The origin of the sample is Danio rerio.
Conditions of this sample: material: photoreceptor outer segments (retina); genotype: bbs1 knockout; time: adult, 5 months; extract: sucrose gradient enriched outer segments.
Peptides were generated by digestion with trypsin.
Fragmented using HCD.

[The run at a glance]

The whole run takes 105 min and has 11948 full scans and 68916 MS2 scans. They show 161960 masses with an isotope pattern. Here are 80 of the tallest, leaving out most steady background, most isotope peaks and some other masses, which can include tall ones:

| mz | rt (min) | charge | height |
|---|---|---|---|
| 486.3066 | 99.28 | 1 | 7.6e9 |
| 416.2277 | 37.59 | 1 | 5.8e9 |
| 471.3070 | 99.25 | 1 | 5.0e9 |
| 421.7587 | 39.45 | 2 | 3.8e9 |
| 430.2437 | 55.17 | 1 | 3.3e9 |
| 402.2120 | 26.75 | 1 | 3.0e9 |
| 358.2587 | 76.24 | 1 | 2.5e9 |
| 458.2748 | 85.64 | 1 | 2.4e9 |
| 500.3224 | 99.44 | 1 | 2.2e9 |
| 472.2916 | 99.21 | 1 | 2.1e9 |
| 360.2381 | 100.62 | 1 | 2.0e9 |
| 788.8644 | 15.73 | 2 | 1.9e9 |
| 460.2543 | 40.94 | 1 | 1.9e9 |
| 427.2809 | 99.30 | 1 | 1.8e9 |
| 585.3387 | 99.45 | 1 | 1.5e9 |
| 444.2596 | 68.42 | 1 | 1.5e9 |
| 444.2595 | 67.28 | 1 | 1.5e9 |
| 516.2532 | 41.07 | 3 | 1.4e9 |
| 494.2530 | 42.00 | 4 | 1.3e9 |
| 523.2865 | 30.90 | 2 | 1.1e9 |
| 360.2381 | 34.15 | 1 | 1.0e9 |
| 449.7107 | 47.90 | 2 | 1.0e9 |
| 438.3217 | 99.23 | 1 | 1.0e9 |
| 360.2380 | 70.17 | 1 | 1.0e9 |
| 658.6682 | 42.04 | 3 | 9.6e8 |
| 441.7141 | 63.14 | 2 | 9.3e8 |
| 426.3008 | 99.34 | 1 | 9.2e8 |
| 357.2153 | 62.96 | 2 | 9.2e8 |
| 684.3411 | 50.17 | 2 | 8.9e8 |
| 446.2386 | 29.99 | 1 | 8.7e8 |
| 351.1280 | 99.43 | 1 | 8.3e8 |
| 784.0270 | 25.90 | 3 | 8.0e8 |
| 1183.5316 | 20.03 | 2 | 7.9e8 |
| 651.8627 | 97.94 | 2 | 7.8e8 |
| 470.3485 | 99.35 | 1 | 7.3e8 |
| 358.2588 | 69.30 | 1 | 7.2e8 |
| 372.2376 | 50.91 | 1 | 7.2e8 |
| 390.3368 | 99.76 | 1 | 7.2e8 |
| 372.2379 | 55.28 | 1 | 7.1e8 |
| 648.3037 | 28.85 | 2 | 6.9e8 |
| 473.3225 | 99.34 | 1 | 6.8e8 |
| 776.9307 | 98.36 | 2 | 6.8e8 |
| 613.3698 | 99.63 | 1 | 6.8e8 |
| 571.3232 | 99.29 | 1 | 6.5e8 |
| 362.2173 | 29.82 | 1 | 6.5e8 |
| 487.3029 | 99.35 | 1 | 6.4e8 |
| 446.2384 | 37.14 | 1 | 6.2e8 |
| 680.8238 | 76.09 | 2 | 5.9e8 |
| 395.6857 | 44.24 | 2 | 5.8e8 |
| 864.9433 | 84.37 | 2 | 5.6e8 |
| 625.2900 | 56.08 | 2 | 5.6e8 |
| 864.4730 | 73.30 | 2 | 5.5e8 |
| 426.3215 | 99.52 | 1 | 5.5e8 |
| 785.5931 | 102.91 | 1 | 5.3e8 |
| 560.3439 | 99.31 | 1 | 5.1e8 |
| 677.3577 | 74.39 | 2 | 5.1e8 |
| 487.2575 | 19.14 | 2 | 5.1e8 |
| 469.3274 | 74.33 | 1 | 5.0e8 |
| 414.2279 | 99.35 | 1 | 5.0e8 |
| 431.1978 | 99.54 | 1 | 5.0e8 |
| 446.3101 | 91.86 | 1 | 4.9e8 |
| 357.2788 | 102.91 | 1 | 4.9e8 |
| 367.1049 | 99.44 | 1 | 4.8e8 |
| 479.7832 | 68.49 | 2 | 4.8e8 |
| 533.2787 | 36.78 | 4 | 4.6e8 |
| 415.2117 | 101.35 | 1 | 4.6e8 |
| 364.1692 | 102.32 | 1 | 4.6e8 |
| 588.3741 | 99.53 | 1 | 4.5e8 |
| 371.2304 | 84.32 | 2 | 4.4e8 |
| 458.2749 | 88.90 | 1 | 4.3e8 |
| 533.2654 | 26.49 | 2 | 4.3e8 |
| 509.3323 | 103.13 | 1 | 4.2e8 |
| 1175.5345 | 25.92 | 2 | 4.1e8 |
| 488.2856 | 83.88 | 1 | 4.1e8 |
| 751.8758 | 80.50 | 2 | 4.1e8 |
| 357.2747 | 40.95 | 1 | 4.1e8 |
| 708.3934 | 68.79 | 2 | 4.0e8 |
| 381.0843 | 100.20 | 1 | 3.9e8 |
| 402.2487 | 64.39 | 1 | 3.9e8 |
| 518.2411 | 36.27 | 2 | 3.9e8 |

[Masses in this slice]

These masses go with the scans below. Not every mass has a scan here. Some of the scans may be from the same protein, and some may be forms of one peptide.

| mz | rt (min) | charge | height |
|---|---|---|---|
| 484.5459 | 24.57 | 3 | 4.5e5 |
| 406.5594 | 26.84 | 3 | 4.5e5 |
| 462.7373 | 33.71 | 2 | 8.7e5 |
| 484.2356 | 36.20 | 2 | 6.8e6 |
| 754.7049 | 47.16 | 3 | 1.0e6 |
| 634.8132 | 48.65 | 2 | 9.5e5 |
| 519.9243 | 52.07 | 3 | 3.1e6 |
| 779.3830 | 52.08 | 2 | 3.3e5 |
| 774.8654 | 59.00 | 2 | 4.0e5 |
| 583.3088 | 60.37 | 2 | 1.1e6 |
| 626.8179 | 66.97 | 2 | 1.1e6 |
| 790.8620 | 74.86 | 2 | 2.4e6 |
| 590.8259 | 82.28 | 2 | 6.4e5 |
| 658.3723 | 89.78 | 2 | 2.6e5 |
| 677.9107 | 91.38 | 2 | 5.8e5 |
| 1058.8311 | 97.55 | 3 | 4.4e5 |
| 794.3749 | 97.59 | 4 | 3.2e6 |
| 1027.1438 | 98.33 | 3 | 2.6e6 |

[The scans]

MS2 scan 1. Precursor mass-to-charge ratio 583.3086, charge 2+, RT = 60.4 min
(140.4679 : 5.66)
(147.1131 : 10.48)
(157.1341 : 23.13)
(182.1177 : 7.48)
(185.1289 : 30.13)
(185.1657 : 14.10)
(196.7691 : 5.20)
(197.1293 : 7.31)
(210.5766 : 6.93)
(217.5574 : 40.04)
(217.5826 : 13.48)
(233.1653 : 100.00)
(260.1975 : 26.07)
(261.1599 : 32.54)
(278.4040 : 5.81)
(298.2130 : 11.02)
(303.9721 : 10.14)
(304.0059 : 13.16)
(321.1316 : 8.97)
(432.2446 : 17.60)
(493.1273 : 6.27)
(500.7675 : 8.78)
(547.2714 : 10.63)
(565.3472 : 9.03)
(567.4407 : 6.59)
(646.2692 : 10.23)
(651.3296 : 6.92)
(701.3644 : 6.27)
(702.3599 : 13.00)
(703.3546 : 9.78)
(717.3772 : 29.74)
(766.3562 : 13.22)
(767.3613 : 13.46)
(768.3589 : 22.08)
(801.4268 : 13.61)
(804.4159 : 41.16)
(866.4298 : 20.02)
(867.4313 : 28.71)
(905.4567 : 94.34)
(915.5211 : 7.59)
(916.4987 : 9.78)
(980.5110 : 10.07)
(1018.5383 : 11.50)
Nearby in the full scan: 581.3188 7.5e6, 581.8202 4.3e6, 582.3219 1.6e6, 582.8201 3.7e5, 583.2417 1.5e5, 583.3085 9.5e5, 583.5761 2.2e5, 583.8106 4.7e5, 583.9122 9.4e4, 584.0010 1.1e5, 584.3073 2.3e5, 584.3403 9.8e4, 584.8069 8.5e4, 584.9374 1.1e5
Fragment ions:
- 147.1131: y(1)
- 260.1975: y(2)
- 432.2446: y(4)
- 547.2714: y(5)
- 717.3772: y(7)
- 804.4159: y(8)
- 905.4567: y(9)
- 1018.5383: y(10)
- 261.1599: b(2)
- 500.7675: y(10)-H2O++
- 233.1653: a(2)
Best match: FLTSGIDGDIK
Confidence: very strong

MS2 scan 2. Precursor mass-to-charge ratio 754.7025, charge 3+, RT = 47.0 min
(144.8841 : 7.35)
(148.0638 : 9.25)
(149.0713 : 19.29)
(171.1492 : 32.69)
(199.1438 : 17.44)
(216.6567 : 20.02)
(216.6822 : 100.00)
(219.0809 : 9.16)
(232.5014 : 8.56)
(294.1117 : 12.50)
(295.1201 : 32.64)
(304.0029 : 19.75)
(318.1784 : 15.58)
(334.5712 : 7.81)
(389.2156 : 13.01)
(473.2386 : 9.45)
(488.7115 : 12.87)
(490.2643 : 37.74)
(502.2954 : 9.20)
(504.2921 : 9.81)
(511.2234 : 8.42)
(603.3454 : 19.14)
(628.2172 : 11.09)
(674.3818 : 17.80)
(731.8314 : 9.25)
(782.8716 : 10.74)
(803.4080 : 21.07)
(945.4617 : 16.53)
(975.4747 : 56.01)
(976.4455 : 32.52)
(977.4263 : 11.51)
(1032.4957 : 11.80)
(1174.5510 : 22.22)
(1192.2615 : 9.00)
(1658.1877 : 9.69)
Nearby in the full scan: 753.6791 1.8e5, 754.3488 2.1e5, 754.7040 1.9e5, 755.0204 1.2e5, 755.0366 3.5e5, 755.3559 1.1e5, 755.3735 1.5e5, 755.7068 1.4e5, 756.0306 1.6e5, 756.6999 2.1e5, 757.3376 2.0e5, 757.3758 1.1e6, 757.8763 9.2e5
Fragment ions:
- 318.1784: y(3)
- 389.2156: y(4)
- 490.2643: y(5)
- 603.3454: y(6)
- 674.3818: y(7)
- 975.4747: y(10)
- 1032.4957: y(20)++
- 199.1438: b(2)
- 504.2921: b(5)
- 1174.5510: b(11)
- 473.2386: y(5)-NH3
- 171.1492: a(2)
Best match: VVPHAPNTQDDLGDEAITANGK
Confidence: strong

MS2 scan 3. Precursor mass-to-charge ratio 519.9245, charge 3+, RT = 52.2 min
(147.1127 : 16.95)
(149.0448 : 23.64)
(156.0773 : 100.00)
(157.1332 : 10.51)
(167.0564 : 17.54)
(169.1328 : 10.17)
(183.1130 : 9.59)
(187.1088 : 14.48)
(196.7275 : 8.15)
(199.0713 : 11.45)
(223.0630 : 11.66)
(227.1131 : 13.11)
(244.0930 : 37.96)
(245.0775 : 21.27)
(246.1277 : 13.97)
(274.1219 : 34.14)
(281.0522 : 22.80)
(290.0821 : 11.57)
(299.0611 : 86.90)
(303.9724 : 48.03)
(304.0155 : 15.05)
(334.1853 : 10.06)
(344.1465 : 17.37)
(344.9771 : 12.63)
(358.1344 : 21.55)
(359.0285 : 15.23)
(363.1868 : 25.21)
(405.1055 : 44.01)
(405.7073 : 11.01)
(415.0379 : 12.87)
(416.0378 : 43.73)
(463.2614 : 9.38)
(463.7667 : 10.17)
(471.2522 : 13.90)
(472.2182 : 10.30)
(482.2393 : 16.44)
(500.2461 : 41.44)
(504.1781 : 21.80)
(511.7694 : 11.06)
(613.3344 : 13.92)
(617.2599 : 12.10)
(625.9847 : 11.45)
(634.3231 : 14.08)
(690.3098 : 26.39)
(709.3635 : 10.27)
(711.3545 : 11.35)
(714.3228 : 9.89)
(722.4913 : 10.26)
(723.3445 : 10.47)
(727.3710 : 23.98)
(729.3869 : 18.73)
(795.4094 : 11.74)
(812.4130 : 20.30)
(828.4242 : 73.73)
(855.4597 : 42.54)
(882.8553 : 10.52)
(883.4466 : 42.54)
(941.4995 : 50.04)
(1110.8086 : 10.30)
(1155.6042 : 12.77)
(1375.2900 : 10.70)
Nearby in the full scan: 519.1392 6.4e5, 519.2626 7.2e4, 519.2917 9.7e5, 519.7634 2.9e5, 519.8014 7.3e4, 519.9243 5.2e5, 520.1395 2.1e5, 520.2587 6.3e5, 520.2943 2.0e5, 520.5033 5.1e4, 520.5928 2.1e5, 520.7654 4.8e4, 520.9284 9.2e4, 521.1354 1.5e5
Fragment ions:
- 147.1127: y(1)
- 363.1868: y(3)
- 500.2461: y(4)
- 613.3344: y(5)
- 727.3710: y(6)
- 828.4242: y(7)
- 941.4995: y(8)
- 471.2522: y(8)++
- 1155.6042: y(10)
- 274.1219: b(2)
- 617.2599: b(5)
- 482.2393: y(4)-H2O
- 709.3635: y(6)-H2O
- 405.7073: y(7)-H2O++
- 634.3231: y(11)-NH3++
- 714.3228: y(12)-NH3++
- 246.1277: a(2)
- 344.1465: internal EDV
- 405.1055: internal C[Carbamidomethyl]ED
- 504.1781: internal C[Carbamidomethyl]EDV
Best match: LC[Carbamidomethyl]EDVLTNIHTDK
Confidence: very strong

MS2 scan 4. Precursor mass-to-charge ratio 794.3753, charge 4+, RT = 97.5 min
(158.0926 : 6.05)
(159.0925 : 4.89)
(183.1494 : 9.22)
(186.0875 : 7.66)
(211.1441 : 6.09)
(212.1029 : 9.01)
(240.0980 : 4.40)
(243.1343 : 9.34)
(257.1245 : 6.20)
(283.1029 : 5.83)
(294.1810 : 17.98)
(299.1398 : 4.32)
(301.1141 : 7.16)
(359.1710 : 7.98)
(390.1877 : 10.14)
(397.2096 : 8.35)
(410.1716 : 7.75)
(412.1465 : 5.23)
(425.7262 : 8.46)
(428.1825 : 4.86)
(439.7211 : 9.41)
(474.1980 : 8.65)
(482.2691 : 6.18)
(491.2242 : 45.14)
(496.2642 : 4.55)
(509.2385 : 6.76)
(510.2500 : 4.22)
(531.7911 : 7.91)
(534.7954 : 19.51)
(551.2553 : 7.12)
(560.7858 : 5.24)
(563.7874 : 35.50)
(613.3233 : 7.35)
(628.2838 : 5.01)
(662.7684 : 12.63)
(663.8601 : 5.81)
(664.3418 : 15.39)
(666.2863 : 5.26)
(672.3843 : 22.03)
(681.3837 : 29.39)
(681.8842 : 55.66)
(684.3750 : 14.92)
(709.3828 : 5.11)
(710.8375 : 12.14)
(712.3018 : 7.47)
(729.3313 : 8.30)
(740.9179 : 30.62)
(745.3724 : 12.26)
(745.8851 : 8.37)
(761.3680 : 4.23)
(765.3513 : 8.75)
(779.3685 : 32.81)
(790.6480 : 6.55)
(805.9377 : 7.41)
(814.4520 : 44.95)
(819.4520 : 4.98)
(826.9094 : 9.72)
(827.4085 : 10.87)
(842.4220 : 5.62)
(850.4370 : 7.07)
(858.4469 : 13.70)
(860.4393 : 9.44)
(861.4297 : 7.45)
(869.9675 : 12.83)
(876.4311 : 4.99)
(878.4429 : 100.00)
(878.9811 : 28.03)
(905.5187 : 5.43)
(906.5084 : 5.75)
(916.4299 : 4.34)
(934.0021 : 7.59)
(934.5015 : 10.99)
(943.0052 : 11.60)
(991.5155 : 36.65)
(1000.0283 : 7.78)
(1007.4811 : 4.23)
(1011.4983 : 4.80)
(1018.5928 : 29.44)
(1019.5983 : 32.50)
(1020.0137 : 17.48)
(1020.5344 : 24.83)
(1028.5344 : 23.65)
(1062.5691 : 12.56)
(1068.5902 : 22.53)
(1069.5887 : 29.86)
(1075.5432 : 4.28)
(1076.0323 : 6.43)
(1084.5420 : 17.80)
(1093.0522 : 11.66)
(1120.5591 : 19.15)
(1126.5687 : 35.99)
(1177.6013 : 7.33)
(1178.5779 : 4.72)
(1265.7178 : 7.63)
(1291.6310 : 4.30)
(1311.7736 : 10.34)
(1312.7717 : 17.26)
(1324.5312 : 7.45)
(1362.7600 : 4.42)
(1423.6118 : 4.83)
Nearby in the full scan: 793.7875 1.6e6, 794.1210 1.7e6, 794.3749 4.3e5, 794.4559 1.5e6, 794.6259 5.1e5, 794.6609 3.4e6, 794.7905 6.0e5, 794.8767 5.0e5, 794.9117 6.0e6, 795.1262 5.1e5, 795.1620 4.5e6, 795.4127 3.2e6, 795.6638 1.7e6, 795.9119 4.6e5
Fragment ions:
- 916.4299: y(7)
- 1126.5687: y(9)
- 563.7874: y(9)++
- 613.3233: y(10)++
- 745.3724: y(12)++
- 826.9094: y(13)++
- 876.4311: y(14)++
- 186.0875: b(2)
- 257.1245: b(3)
- 1324.5312: b(11)
- 662.7684: b(11)++
- 1423.6118: b(12)
- 712.3018: b(12)++
- 1011.4983: y(8)-H2O
- 1062.5691: y(9)-CH4SO
- 531.7911: y(9)-CH4SO++
- 240.0980: b(3)-NH3
- 158.0926: a(2)
- 159.0925: Imm-W
- 827.4085: y(13)++ iso1
Best match: NAAWQHEGWDEVVYYTVPLIQHM[Oxidation]ESR
Confidence: strong
Further peaks fit a co-eluting peptide: AKPSPIDPVIPPVPLGEPPVGFR (3+), giving y(6) 672.3843, b(7) 709.3828, y(8) 858.4469, b(10) 1018.5928, y(10) 1068.5902, b(13) 1311.7736

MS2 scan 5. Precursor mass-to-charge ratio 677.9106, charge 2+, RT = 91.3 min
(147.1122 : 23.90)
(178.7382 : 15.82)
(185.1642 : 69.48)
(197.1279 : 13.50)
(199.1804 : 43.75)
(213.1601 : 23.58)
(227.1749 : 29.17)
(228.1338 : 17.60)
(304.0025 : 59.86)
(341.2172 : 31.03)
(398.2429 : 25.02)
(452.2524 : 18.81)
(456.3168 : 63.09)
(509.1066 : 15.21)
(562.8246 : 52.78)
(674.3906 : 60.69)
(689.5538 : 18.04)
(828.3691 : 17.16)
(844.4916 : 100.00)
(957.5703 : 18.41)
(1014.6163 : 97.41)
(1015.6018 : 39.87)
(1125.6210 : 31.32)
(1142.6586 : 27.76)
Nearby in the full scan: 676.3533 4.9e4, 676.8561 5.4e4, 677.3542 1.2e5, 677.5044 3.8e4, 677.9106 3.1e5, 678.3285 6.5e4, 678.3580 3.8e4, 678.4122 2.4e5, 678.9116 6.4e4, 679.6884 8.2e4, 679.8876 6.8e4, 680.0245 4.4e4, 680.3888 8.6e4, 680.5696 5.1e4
Fragment ions:
- 147.1122: y(1)
- 456.3168: y(4)
- 674.3906: y(6)
- 844.4916: y(8)
- 957.5703: y(9)
- 1014.6163: y(10)
- 1142.6586: y(11)
- 213.1601: b(2)
- 341.2172: b(3)
- 398.2429: b(4)
- 1125.6210: y(11)-NH3
- 562.8246: y(11)-H2O++
- 185.1642: a(2)
- 197.1279: internal PV
- 228.1338: internal VQ
Best match: IVQGLGLSMPVLK
Confidence: very strong

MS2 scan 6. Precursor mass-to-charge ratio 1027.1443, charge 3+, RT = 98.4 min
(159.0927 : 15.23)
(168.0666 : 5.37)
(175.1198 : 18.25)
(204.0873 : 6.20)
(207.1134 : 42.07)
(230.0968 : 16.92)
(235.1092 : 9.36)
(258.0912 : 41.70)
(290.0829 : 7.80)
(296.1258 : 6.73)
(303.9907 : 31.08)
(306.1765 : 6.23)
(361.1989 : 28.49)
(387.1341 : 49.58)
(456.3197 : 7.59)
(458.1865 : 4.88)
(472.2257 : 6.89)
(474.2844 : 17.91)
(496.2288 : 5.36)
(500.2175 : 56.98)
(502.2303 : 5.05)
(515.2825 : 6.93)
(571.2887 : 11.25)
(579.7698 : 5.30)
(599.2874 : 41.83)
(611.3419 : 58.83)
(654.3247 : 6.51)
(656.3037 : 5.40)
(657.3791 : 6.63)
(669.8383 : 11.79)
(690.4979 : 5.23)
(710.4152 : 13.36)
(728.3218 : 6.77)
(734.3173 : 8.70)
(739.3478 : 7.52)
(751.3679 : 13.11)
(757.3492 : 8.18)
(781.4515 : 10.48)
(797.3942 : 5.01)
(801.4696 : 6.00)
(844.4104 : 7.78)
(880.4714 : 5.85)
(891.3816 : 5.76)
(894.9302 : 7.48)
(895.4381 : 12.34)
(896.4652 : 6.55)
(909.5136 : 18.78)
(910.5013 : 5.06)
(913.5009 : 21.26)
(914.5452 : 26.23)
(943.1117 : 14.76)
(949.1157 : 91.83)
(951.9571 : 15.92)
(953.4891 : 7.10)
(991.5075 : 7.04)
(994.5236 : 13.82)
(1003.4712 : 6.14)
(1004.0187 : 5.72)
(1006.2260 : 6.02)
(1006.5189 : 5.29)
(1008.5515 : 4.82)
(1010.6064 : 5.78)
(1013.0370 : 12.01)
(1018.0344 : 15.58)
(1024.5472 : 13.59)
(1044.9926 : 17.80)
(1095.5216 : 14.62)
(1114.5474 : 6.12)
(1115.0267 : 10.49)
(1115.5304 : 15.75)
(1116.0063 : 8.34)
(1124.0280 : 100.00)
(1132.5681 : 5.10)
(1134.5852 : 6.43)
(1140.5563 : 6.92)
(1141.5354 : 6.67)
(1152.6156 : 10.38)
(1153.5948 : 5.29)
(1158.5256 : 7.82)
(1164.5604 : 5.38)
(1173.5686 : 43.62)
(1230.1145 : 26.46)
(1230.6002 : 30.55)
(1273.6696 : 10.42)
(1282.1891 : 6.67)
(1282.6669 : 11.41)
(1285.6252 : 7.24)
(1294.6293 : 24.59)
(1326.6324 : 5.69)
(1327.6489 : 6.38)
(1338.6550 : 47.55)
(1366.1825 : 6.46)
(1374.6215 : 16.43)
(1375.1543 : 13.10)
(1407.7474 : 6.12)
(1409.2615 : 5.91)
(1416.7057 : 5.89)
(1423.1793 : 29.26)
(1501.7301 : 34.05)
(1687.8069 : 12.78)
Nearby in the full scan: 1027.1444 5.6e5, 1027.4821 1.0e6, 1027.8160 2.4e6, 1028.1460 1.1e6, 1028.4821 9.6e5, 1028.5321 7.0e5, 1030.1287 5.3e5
Fragment ions:
- 175.1198: y(1)
- 361.1989: y(2)
- 474.2844: y(3)
- 611.3419: y(4)
- 306.1765: y(4)++
- 710.4152: y(5)
- 781.4515: y(6)
- 909.5136: y(7)
- 1024.5472: y(8)
- 1152.6156: y(9)
- 1338.6550: y(11)
- 669.8383: y(11)++
- 1501.7301: y(12)
- 751.3679: y(12)++
- 1687.8069: y(13)
- 844.4104: y(13)++
- 894.9302: y(14)++
- 951.9571: y(15)++
- 1044.9926: y(16)++
- 1095.5216: y(17)++
- 1124.0280: y(18)++
- 1173.5686: y(19)++
- 1230.1145: y(20)++
- 1294.6293: y(21)++
- 1423.1793: y(23)++
- 949.1157: y(23)+++
- 1003.4712: y(24)+++
- 235.1092: b(2)
- 734.3173: b(6)
- 1006.5189: y(8)-H2O
- 1134.5852: y(9)-H2O
- 1115.0267: y(18)-H2O++
- 1115.5304: y(18)-NH3++
- 1164.5604: y(19)-H2O++
- 1285.6252: y(21)-H2O++
- 207.1134: a(2)
- 230.0968: internal PC[Carbamidomethyl]-CO
- 258.0912: internal PC[Carbamidomethyl]
- 290.0829: internal C[Carbamidomethyl]E
- 387.1341: internal PC[Carbamidomethyl]E
- 500.2175: internal PC[Carbamidomethyl]EL
- 599.2874: internal PC[Carbamidomethyl]ELV
- 159.0927: Imm-W
- 895.4381: y(14)++ iso1
Best match: AYPC[Carbamidomethyl]ELVGTWNTWYGEQDQAVHLWR
Confidence: very strong

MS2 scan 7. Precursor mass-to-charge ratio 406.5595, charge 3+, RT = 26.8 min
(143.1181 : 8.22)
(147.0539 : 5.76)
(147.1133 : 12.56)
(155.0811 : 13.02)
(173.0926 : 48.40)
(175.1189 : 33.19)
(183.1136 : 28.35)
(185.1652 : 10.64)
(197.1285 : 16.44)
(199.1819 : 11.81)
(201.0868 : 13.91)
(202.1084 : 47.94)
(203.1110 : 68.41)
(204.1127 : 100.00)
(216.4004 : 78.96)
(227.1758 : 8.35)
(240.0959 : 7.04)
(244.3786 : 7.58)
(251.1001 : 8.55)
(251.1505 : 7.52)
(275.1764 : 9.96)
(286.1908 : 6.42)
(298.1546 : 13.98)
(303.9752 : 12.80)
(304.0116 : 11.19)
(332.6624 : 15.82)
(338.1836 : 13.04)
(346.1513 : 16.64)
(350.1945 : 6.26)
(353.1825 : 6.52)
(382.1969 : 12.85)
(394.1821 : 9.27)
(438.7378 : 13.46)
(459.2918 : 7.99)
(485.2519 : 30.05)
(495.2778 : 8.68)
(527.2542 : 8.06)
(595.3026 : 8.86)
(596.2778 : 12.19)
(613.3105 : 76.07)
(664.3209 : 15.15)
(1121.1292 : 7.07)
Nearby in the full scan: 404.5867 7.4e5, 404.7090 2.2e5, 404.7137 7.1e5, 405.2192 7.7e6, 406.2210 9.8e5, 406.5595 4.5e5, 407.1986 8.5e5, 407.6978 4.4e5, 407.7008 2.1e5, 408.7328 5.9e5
Fragment ions:
- 147.1133: y(1)
- 527.2542: y(4)
- 664.3209: y(5)
- 332.6624: y(5)++
- 382.1969: y(6)++
- 438.7378: y(7)++
- 495.2778: y(8)++
Best match: EVLLVHENHK
Confidence: strong

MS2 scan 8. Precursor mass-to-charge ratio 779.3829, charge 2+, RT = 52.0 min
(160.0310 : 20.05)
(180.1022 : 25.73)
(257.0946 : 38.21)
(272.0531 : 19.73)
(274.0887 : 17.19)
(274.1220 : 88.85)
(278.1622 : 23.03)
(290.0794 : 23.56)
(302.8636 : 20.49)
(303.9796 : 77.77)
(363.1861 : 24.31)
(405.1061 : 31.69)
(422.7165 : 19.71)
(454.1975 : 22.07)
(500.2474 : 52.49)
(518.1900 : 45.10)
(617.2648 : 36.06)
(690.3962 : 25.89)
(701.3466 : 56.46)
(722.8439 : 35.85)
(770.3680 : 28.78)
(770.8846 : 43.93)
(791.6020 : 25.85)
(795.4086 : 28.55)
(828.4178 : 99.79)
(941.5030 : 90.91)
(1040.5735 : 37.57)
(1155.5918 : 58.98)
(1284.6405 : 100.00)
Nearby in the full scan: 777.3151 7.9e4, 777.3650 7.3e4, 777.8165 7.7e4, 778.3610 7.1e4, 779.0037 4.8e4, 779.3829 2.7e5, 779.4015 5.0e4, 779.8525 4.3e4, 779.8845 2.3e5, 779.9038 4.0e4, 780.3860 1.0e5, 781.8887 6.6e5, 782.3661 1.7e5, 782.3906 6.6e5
Same neutral mass as scan 3, at another charge and at about the same time. Recurring here: scan 3's b(2), b(5), y(3), y(4), y(7), y(8) and y(10).
Fragment ions:
- 363.1861: y(3)
- 500.2474: y(4)
- 828.4178: y(7)
- 941.5030: y(8)
- 1040.5735: y(9)
- 1155.5918: y(10)
- 1284.6405: y(11)
- 722.8439: y(12)++
- 274.1220: b(2)
- 518.1900: b(4)
- 617.2648: b(5)
- 770.3680: parent-H2O++
- 290.0794: internal C[Carbamidomethyl]E
- 405.1061: internal C[Carbamidomethyl]ED
Best match: LC[Carbamidomethyl]EDVLTNIHTDK
Confidence: very strong

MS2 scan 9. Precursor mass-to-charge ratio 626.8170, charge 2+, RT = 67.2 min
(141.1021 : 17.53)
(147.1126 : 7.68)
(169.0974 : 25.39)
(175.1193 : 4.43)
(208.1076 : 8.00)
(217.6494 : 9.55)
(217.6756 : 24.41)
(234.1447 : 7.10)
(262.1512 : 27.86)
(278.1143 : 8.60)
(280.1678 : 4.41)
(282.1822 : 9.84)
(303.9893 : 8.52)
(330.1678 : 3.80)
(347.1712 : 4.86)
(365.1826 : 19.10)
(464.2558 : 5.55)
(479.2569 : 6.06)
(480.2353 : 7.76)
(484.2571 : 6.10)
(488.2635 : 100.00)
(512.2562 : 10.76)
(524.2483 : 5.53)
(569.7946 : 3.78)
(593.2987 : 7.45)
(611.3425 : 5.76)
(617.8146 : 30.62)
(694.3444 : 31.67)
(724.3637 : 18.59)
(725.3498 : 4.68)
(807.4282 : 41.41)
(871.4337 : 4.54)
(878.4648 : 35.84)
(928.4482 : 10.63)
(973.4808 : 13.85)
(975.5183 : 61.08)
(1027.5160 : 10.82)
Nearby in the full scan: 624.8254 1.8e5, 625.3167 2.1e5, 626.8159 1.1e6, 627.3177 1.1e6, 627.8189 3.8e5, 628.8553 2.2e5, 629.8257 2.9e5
Fragment ions:
- 147.1126: y(1)
- 234.1447: y(2)
- 365.1826: y(3)
- 464.2558: y(4)
- 593.2987: y(5)
- 694.3444: y(6)
- 807.4282: y(7)
- 878.4648: y(8)
- 975.5183: y(9)
- 488.2635: y(9)++
- 569.7946: y(10)++
- 278.1143: b(3)
- 347.1712: y(3)-H2O
- 479.2569: y(9)-H2O++
- 617.8146: parent-H2O++
- 141.1021: internal PA-CO
- 169.0974: internal PA
- 282.1822: internal PAL
- 330.1678: internal TEV
- 611.3425: internal PALTEV
Best match: GGYPALTEVMSK
Confidence: very strong

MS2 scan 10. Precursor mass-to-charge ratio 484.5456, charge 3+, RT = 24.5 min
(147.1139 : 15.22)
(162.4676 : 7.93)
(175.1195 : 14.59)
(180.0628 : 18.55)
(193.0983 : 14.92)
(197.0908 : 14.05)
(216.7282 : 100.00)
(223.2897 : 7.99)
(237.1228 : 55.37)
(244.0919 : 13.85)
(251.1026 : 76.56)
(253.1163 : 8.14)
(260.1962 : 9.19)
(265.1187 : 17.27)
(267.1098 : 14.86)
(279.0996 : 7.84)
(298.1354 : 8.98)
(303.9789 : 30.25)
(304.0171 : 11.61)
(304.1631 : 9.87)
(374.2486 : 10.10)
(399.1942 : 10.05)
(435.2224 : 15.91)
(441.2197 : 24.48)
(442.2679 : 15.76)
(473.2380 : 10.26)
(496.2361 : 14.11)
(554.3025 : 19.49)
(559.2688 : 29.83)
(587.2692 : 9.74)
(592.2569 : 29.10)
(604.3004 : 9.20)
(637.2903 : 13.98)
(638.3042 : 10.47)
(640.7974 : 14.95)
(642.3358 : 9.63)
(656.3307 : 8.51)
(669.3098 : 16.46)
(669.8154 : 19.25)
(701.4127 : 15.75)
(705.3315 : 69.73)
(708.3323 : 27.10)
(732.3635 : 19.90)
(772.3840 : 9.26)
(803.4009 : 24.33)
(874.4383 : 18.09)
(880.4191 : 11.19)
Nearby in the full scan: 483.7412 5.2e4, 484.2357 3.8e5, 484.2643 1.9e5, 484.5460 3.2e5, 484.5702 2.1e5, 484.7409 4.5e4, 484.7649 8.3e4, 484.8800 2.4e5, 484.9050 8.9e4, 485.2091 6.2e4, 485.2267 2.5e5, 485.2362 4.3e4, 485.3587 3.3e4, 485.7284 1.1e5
Fragment ions:
- 175.1195: y(1)
- 304.1631: y(2)
- 441.2197: y(3)
- 554.3025: y(4)
- 399.1942: y(6)++
- 587.2692: y(9)++
- 279.0996: b(2)
- 251.1026: a(2)
Best match: DYTQM[Oxidation]NELHER
Confidence: very strong

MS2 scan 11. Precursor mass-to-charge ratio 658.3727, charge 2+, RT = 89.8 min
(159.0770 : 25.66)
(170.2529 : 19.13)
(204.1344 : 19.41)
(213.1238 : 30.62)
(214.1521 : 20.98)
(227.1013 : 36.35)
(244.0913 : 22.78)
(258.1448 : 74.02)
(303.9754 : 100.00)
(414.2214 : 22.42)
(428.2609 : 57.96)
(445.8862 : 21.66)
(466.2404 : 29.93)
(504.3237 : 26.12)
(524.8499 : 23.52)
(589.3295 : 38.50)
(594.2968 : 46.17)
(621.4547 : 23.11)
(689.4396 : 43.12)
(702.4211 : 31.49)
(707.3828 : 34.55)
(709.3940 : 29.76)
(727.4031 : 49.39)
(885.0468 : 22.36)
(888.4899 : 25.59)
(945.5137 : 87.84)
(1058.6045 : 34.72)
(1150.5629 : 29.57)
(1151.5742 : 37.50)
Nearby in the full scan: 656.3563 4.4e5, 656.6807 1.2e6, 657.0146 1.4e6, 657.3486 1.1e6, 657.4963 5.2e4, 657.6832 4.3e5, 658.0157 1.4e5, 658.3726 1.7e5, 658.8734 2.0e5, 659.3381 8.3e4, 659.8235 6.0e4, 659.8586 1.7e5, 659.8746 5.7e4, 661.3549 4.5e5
Fragment ions:
- 204.1344: y(2)
- 589.3295: y(6)
- 702.4211: y(7)
- 888.4899: y(8)
- 945.5137: y(9)
- 1058.6045: y(10)
- 159.0770: b(2)
- 258.1448: b(3)
- 727.4031: b(7)
- 709.3940: b(7)-H2O
Best match: TGVIGWISQGIGK
Confidence: very strong

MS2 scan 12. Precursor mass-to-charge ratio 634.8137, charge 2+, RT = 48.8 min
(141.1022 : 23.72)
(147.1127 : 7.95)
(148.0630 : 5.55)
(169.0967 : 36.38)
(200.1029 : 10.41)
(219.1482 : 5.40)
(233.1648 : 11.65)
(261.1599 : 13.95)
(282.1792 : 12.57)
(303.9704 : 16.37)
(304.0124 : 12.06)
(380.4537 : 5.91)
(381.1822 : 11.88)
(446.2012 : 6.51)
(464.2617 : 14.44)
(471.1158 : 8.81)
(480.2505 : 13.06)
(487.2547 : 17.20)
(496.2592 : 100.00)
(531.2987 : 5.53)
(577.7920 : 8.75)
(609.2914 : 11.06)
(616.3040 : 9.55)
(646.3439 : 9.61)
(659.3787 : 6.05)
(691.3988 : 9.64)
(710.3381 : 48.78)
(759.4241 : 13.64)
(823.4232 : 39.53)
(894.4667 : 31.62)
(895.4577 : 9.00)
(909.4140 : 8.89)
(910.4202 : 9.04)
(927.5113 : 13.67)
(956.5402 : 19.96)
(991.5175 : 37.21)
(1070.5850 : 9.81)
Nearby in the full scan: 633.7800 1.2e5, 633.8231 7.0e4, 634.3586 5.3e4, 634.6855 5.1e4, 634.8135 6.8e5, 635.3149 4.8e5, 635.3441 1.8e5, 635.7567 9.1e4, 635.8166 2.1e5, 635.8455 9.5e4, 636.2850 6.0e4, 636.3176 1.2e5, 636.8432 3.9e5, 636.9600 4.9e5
Compared with scan 9, this peptide measures about 15.99 Da heavier. Shared peaks include scan 9's y(1). Shifted by that mass: scan 9's y(3) to 381.1822, y(4) to 480.2505, y(5) to 609.2914, y(6) to 710.3381, y(7) to 823.4232.
Fragment ions:
- 147.1127: y(1)
- 381.1822: y(3)
- 480.2505: y(4)
- 609.2914: y(5)
- 710.3381: y(6)
- 823.4232: y(7)
- 894.4667: y(8)
- 991.5175: y(9)
- 496.2592: y(9)++
- 577.7920: y(10)++
- 446.2012: b(5)
- 646.3439: y(6)-CH4SO
- 759.4241: y(7)-CH4SO
- 927.5113: y(9)-CH4SO
- 464.2617: y(9)-CH4SO++
- 487.2547: y(9)-H2O++
- 141.1022: internal PA-CO
- 169.0967: internal PA
- 282.1792: internal PAL
Best match: GGYPALTEVM[Oxidation]SK
Confidence: very strong

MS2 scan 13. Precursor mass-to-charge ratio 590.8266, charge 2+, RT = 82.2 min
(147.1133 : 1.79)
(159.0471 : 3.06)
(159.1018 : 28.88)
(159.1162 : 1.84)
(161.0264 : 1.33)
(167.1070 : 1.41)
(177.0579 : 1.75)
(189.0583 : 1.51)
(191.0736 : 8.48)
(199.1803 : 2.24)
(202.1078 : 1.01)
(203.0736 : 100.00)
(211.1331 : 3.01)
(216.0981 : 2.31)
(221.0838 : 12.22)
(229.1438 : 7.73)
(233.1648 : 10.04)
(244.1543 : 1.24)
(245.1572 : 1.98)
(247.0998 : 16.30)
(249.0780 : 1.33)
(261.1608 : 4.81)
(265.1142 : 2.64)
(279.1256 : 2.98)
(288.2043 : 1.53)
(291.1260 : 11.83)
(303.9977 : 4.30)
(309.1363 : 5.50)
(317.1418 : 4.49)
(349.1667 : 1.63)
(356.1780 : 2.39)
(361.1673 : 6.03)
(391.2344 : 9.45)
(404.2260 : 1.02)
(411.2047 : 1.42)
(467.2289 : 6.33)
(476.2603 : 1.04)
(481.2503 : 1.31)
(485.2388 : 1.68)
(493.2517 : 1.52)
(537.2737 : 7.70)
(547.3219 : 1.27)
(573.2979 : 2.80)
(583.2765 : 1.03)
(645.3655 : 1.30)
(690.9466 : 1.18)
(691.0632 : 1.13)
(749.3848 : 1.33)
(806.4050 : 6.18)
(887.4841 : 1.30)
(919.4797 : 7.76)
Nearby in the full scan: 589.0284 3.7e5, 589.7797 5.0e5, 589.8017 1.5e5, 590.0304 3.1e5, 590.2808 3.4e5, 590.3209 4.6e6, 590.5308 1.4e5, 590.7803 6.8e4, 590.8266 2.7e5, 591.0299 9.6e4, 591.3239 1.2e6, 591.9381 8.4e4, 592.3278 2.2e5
Fragment ions:
- 147.1133: y(1)
- 391.2344: y(3)
- 547.3219: y(5)
- 749.3848: y(7)
- 806.4050: y(8)
- 919.4797: y(9)
- 261.1608: b(2)
- 233.1648: a(2)
Best match: FLIGSDGVPFK via the M+1 peak
Confidence: strong

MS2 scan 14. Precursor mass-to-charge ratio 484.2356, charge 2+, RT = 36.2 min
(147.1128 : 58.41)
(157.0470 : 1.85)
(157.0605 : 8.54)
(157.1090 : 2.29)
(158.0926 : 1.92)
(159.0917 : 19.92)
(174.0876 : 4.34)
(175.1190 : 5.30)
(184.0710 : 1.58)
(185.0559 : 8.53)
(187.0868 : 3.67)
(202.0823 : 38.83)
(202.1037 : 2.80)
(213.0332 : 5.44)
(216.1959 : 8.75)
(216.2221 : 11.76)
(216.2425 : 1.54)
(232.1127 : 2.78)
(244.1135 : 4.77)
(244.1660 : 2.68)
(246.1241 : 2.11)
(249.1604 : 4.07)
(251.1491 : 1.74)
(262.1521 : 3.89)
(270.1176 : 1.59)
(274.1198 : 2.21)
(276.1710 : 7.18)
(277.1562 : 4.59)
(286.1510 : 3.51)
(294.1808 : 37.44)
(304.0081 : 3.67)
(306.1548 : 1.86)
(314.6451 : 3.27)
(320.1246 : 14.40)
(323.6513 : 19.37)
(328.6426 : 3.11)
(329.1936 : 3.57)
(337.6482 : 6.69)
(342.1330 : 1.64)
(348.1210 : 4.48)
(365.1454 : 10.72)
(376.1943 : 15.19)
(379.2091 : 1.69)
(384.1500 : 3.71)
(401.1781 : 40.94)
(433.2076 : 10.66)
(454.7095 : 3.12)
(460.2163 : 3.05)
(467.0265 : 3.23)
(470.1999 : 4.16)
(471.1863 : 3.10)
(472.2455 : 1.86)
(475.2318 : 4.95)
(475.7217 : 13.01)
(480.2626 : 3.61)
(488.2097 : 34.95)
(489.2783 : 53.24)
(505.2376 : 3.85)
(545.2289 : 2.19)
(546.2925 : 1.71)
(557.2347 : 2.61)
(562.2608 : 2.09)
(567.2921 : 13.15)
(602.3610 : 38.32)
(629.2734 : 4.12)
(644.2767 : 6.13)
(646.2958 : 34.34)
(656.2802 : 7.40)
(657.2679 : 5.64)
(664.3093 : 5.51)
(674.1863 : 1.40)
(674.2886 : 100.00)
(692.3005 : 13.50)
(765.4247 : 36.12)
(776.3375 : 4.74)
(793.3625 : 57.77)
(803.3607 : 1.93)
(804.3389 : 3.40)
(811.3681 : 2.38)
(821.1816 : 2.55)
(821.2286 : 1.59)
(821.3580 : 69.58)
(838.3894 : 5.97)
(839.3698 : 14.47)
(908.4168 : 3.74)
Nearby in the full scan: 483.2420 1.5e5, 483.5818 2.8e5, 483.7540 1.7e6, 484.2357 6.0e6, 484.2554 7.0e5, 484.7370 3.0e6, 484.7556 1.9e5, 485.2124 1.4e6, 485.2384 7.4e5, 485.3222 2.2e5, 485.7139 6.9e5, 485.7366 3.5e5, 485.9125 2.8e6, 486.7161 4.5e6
Fragment ions:
- 147.1128: y(1)
- 294.1808: y(2)
- 480.2626: y(3)
- 567.2921: y(4)
- 811.3681: y(6)
- 286.1510: b(2)
- 401.1781: b(3)
- 488.2097: b(4)
- 674.2886: b(5)
- 337.6482: b(5)++
- 821.3580: b(6)
- 276.1710: y(2)-H2O
- 277.1562: y(2)-NH3
- 664.3093: y(5)-H2O
- 384.1500: b(3)-NH3
- 470.1999: b(4)-H2O
- 471.1863: b(4)-NH3
- 656.2802: b(5)-H2O
- 657.2679: b(5)-NH3
- 328.6426: b(5)-H2O++
- 804.3389: b(6)-NH3
- 460.2163: a(4)
- 646.2958: a(5)
- 793.3625: a(6)
- 475.2318: parent-H2O++
- 475.7217: parent-NH3++
- 246.1241: internal SW-CO
- 274.1198: internal SW
- 159.0917: Imm-W
Best match: REDSWFK
Confidence: very strong

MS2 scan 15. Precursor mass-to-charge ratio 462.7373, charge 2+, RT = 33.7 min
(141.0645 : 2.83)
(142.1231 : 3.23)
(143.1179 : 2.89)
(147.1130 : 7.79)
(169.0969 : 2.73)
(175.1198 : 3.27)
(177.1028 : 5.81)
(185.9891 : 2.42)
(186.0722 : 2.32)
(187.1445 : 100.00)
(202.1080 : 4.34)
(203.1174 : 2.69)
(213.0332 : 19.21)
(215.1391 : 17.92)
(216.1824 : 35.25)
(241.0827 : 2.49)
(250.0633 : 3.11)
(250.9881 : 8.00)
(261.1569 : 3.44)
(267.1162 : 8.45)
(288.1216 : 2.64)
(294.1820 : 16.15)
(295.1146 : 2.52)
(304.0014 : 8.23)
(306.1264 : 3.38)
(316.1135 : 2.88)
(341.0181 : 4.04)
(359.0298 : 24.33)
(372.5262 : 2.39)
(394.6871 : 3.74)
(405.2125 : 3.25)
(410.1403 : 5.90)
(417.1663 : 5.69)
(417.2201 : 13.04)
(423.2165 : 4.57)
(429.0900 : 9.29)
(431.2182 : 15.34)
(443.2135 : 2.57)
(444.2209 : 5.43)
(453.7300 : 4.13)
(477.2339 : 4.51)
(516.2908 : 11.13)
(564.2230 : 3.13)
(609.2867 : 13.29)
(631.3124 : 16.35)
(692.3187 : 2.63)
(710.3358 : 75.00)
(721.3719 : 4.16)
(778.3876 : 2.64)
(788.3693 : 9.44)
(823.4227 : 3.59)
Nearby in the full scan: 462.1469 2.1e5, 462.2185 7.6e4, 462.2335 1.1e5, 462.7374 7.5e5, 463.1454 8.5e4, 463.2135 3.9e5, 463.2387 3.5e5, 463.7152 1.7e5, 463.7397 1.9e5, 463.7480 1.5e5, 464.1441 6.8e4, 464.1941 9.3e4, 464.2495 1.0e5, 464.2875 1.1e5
Fragment ions:
- 147.1130: y(1)
- 294.1820: y(2)
- 609.2867: y(5)
- 710.3358: y(6)
- 823.4227: y(7)
- 215.1391: b(2)
- 405.2125: y(3)-H2O
- 692.3187: y(6)-H2O
- 187.1445: a(2)
- 453.7300: parent-H2O++
- 288.1216: internal TGE
- 316.1135: internal GEE
Best match: TLTGEEFK
Confidence: very strong

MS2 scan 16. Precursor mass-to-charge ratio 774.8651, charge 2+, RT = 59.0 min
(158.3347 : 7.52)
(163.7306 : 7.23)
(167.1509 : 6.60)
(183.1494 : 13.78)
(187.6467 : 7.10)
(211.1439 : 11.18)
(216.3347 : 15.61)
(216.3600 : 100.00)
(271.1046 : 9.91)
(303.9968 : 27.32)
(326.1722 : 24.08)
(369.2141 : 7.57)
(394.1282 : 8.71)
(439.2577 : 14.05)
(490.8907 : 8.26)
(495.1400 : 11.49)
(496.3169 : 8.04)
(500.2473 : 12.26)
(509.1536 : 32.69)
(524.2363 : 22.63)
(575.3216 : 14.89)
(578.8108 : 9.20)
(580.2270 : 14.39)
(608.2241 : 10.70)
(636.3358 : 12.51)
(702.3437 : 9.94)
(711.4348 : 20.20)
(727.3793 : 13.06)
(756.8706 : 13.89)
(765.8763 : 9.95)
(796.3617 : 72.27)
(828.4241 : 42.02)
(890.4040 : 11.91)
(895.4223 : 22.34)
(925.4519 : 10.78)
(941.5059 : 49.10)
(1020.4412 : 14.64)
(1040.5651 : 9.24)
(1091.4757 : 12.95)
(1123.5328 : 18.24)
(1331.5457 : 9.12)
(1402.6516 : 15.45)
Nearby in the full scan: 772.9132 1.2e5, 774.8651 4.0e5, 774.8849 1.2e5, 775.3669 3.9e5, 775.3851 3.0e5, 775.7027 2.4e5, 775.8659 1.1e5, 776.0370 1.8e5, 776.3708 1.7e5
Against scan 8, this peptide measures about 9.04 Da lighter. Shared peaks include that scan's y(4), y(7), y(8) and y(9). Moved by the same mass: that scan's b(4) to 509.1536, b(5) to 608.2241.
Fragment ions:
- 500.2473: y(4)
- 727.3793: y(6)
- 828.4241: y(7)
- 941.5059: y(8)
- 1040.5651: y(9)
- 394.1282: b(3)
- 509.1536: b(4)
- 608.2241: b(5)
- 580.2270: a(5)
- 495.1400: internal C[Trioxidation]EDV
Best match: LC[Trioxidation]EDVLTNIHTDK
Confidence: strong

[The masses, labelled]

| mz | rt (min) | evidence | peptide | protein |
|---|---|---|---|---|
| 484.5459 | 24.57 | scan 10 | DYTQM[Oxidation]NELHER | gpx1b |
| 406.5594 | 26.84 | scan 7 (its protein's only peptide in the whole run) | EVLLVHENHK | ubap1la (rests on one peptide) |
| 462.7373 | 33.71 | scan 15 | TLTGEEFK | gpx1b |
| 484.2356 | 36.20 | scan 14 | REDSWFK | nipsnap2 |
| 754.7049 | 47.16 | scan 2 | VVPHAPNTQDDLGDEAITANGK | Uncharacterized protein isoform X1 (A0AC58IY22) |
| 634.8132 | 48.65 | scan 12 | GGYPALTEVM[Oxidation]SK | nipsnap2 |
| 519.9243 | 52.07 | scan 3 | LC[Carbamidomethyl]EDVLTNIHTDK | nipsnap2 |
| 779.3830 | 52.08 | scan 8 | LC[Carbamidomethyl]EDVLTNIHTDK | nipsnap2 |
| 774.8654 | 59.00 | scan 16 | LC[Trioxidation]EDVLTNIHTDK | nipsnap2 |
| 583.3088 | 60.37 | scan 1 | FLTSGIDGDIK | gpx1b |
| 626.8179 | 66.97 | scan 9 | GGYPALTEVMSK | nipsnap2 |
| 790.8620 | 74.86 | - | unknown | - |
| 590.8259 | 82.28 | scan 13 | FLIGSDGVPFK via the M+1 peak | gpx1b |
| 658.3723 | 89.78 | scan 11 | TGVIGWISQGIGK | Uncharacterized protein isoform X1 (A0AC58IY22) |
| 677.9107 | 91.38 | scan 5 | IVQGLGLSMPVLK | Uncharacterized protein isoform X1 (A0AC58IY22) |
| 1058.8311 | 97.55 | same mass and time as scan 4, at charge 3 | NAAWQHEGWDEVVYYTVPLIQHM[Oxidation]ESR | nipsnap2 |
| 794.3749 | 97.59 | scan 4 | NAAWQHEGWDEVVYYTVPLIQHM[Oxidation]ESR | nipsnap2 |
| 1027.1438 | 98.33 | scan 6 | AYPC[Carbamidomethyl]ELVGTWNTWYGEQDQAVHLWR | nipsnap2 |

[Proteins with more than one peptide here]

- Scans 1, 10, 13 and 15: 4 peptides of Glutathione peroxidase (gpx1b, A0A8M1N295). These scans cover residues 14-21, 45-55, 157-167 and 173-183 of its 190 residues.
- Scans 2, 5 and 11: 3 peptides of Uncharacterized protein isoform X1 (LOC141380947, A0AC58IY22). These scans cover residues 8-29, 100-112 and 236-248 of its 268 residues.
- Scans 3, 4, 6, 8, 9, 12, 14 and 16: 5 peptides of Protein NipSnap homolog 2 (nipsnap2, Q9PU58). These scans cover residues 41-47, 92-129, 132-143 and 250-275 of its 286 residues.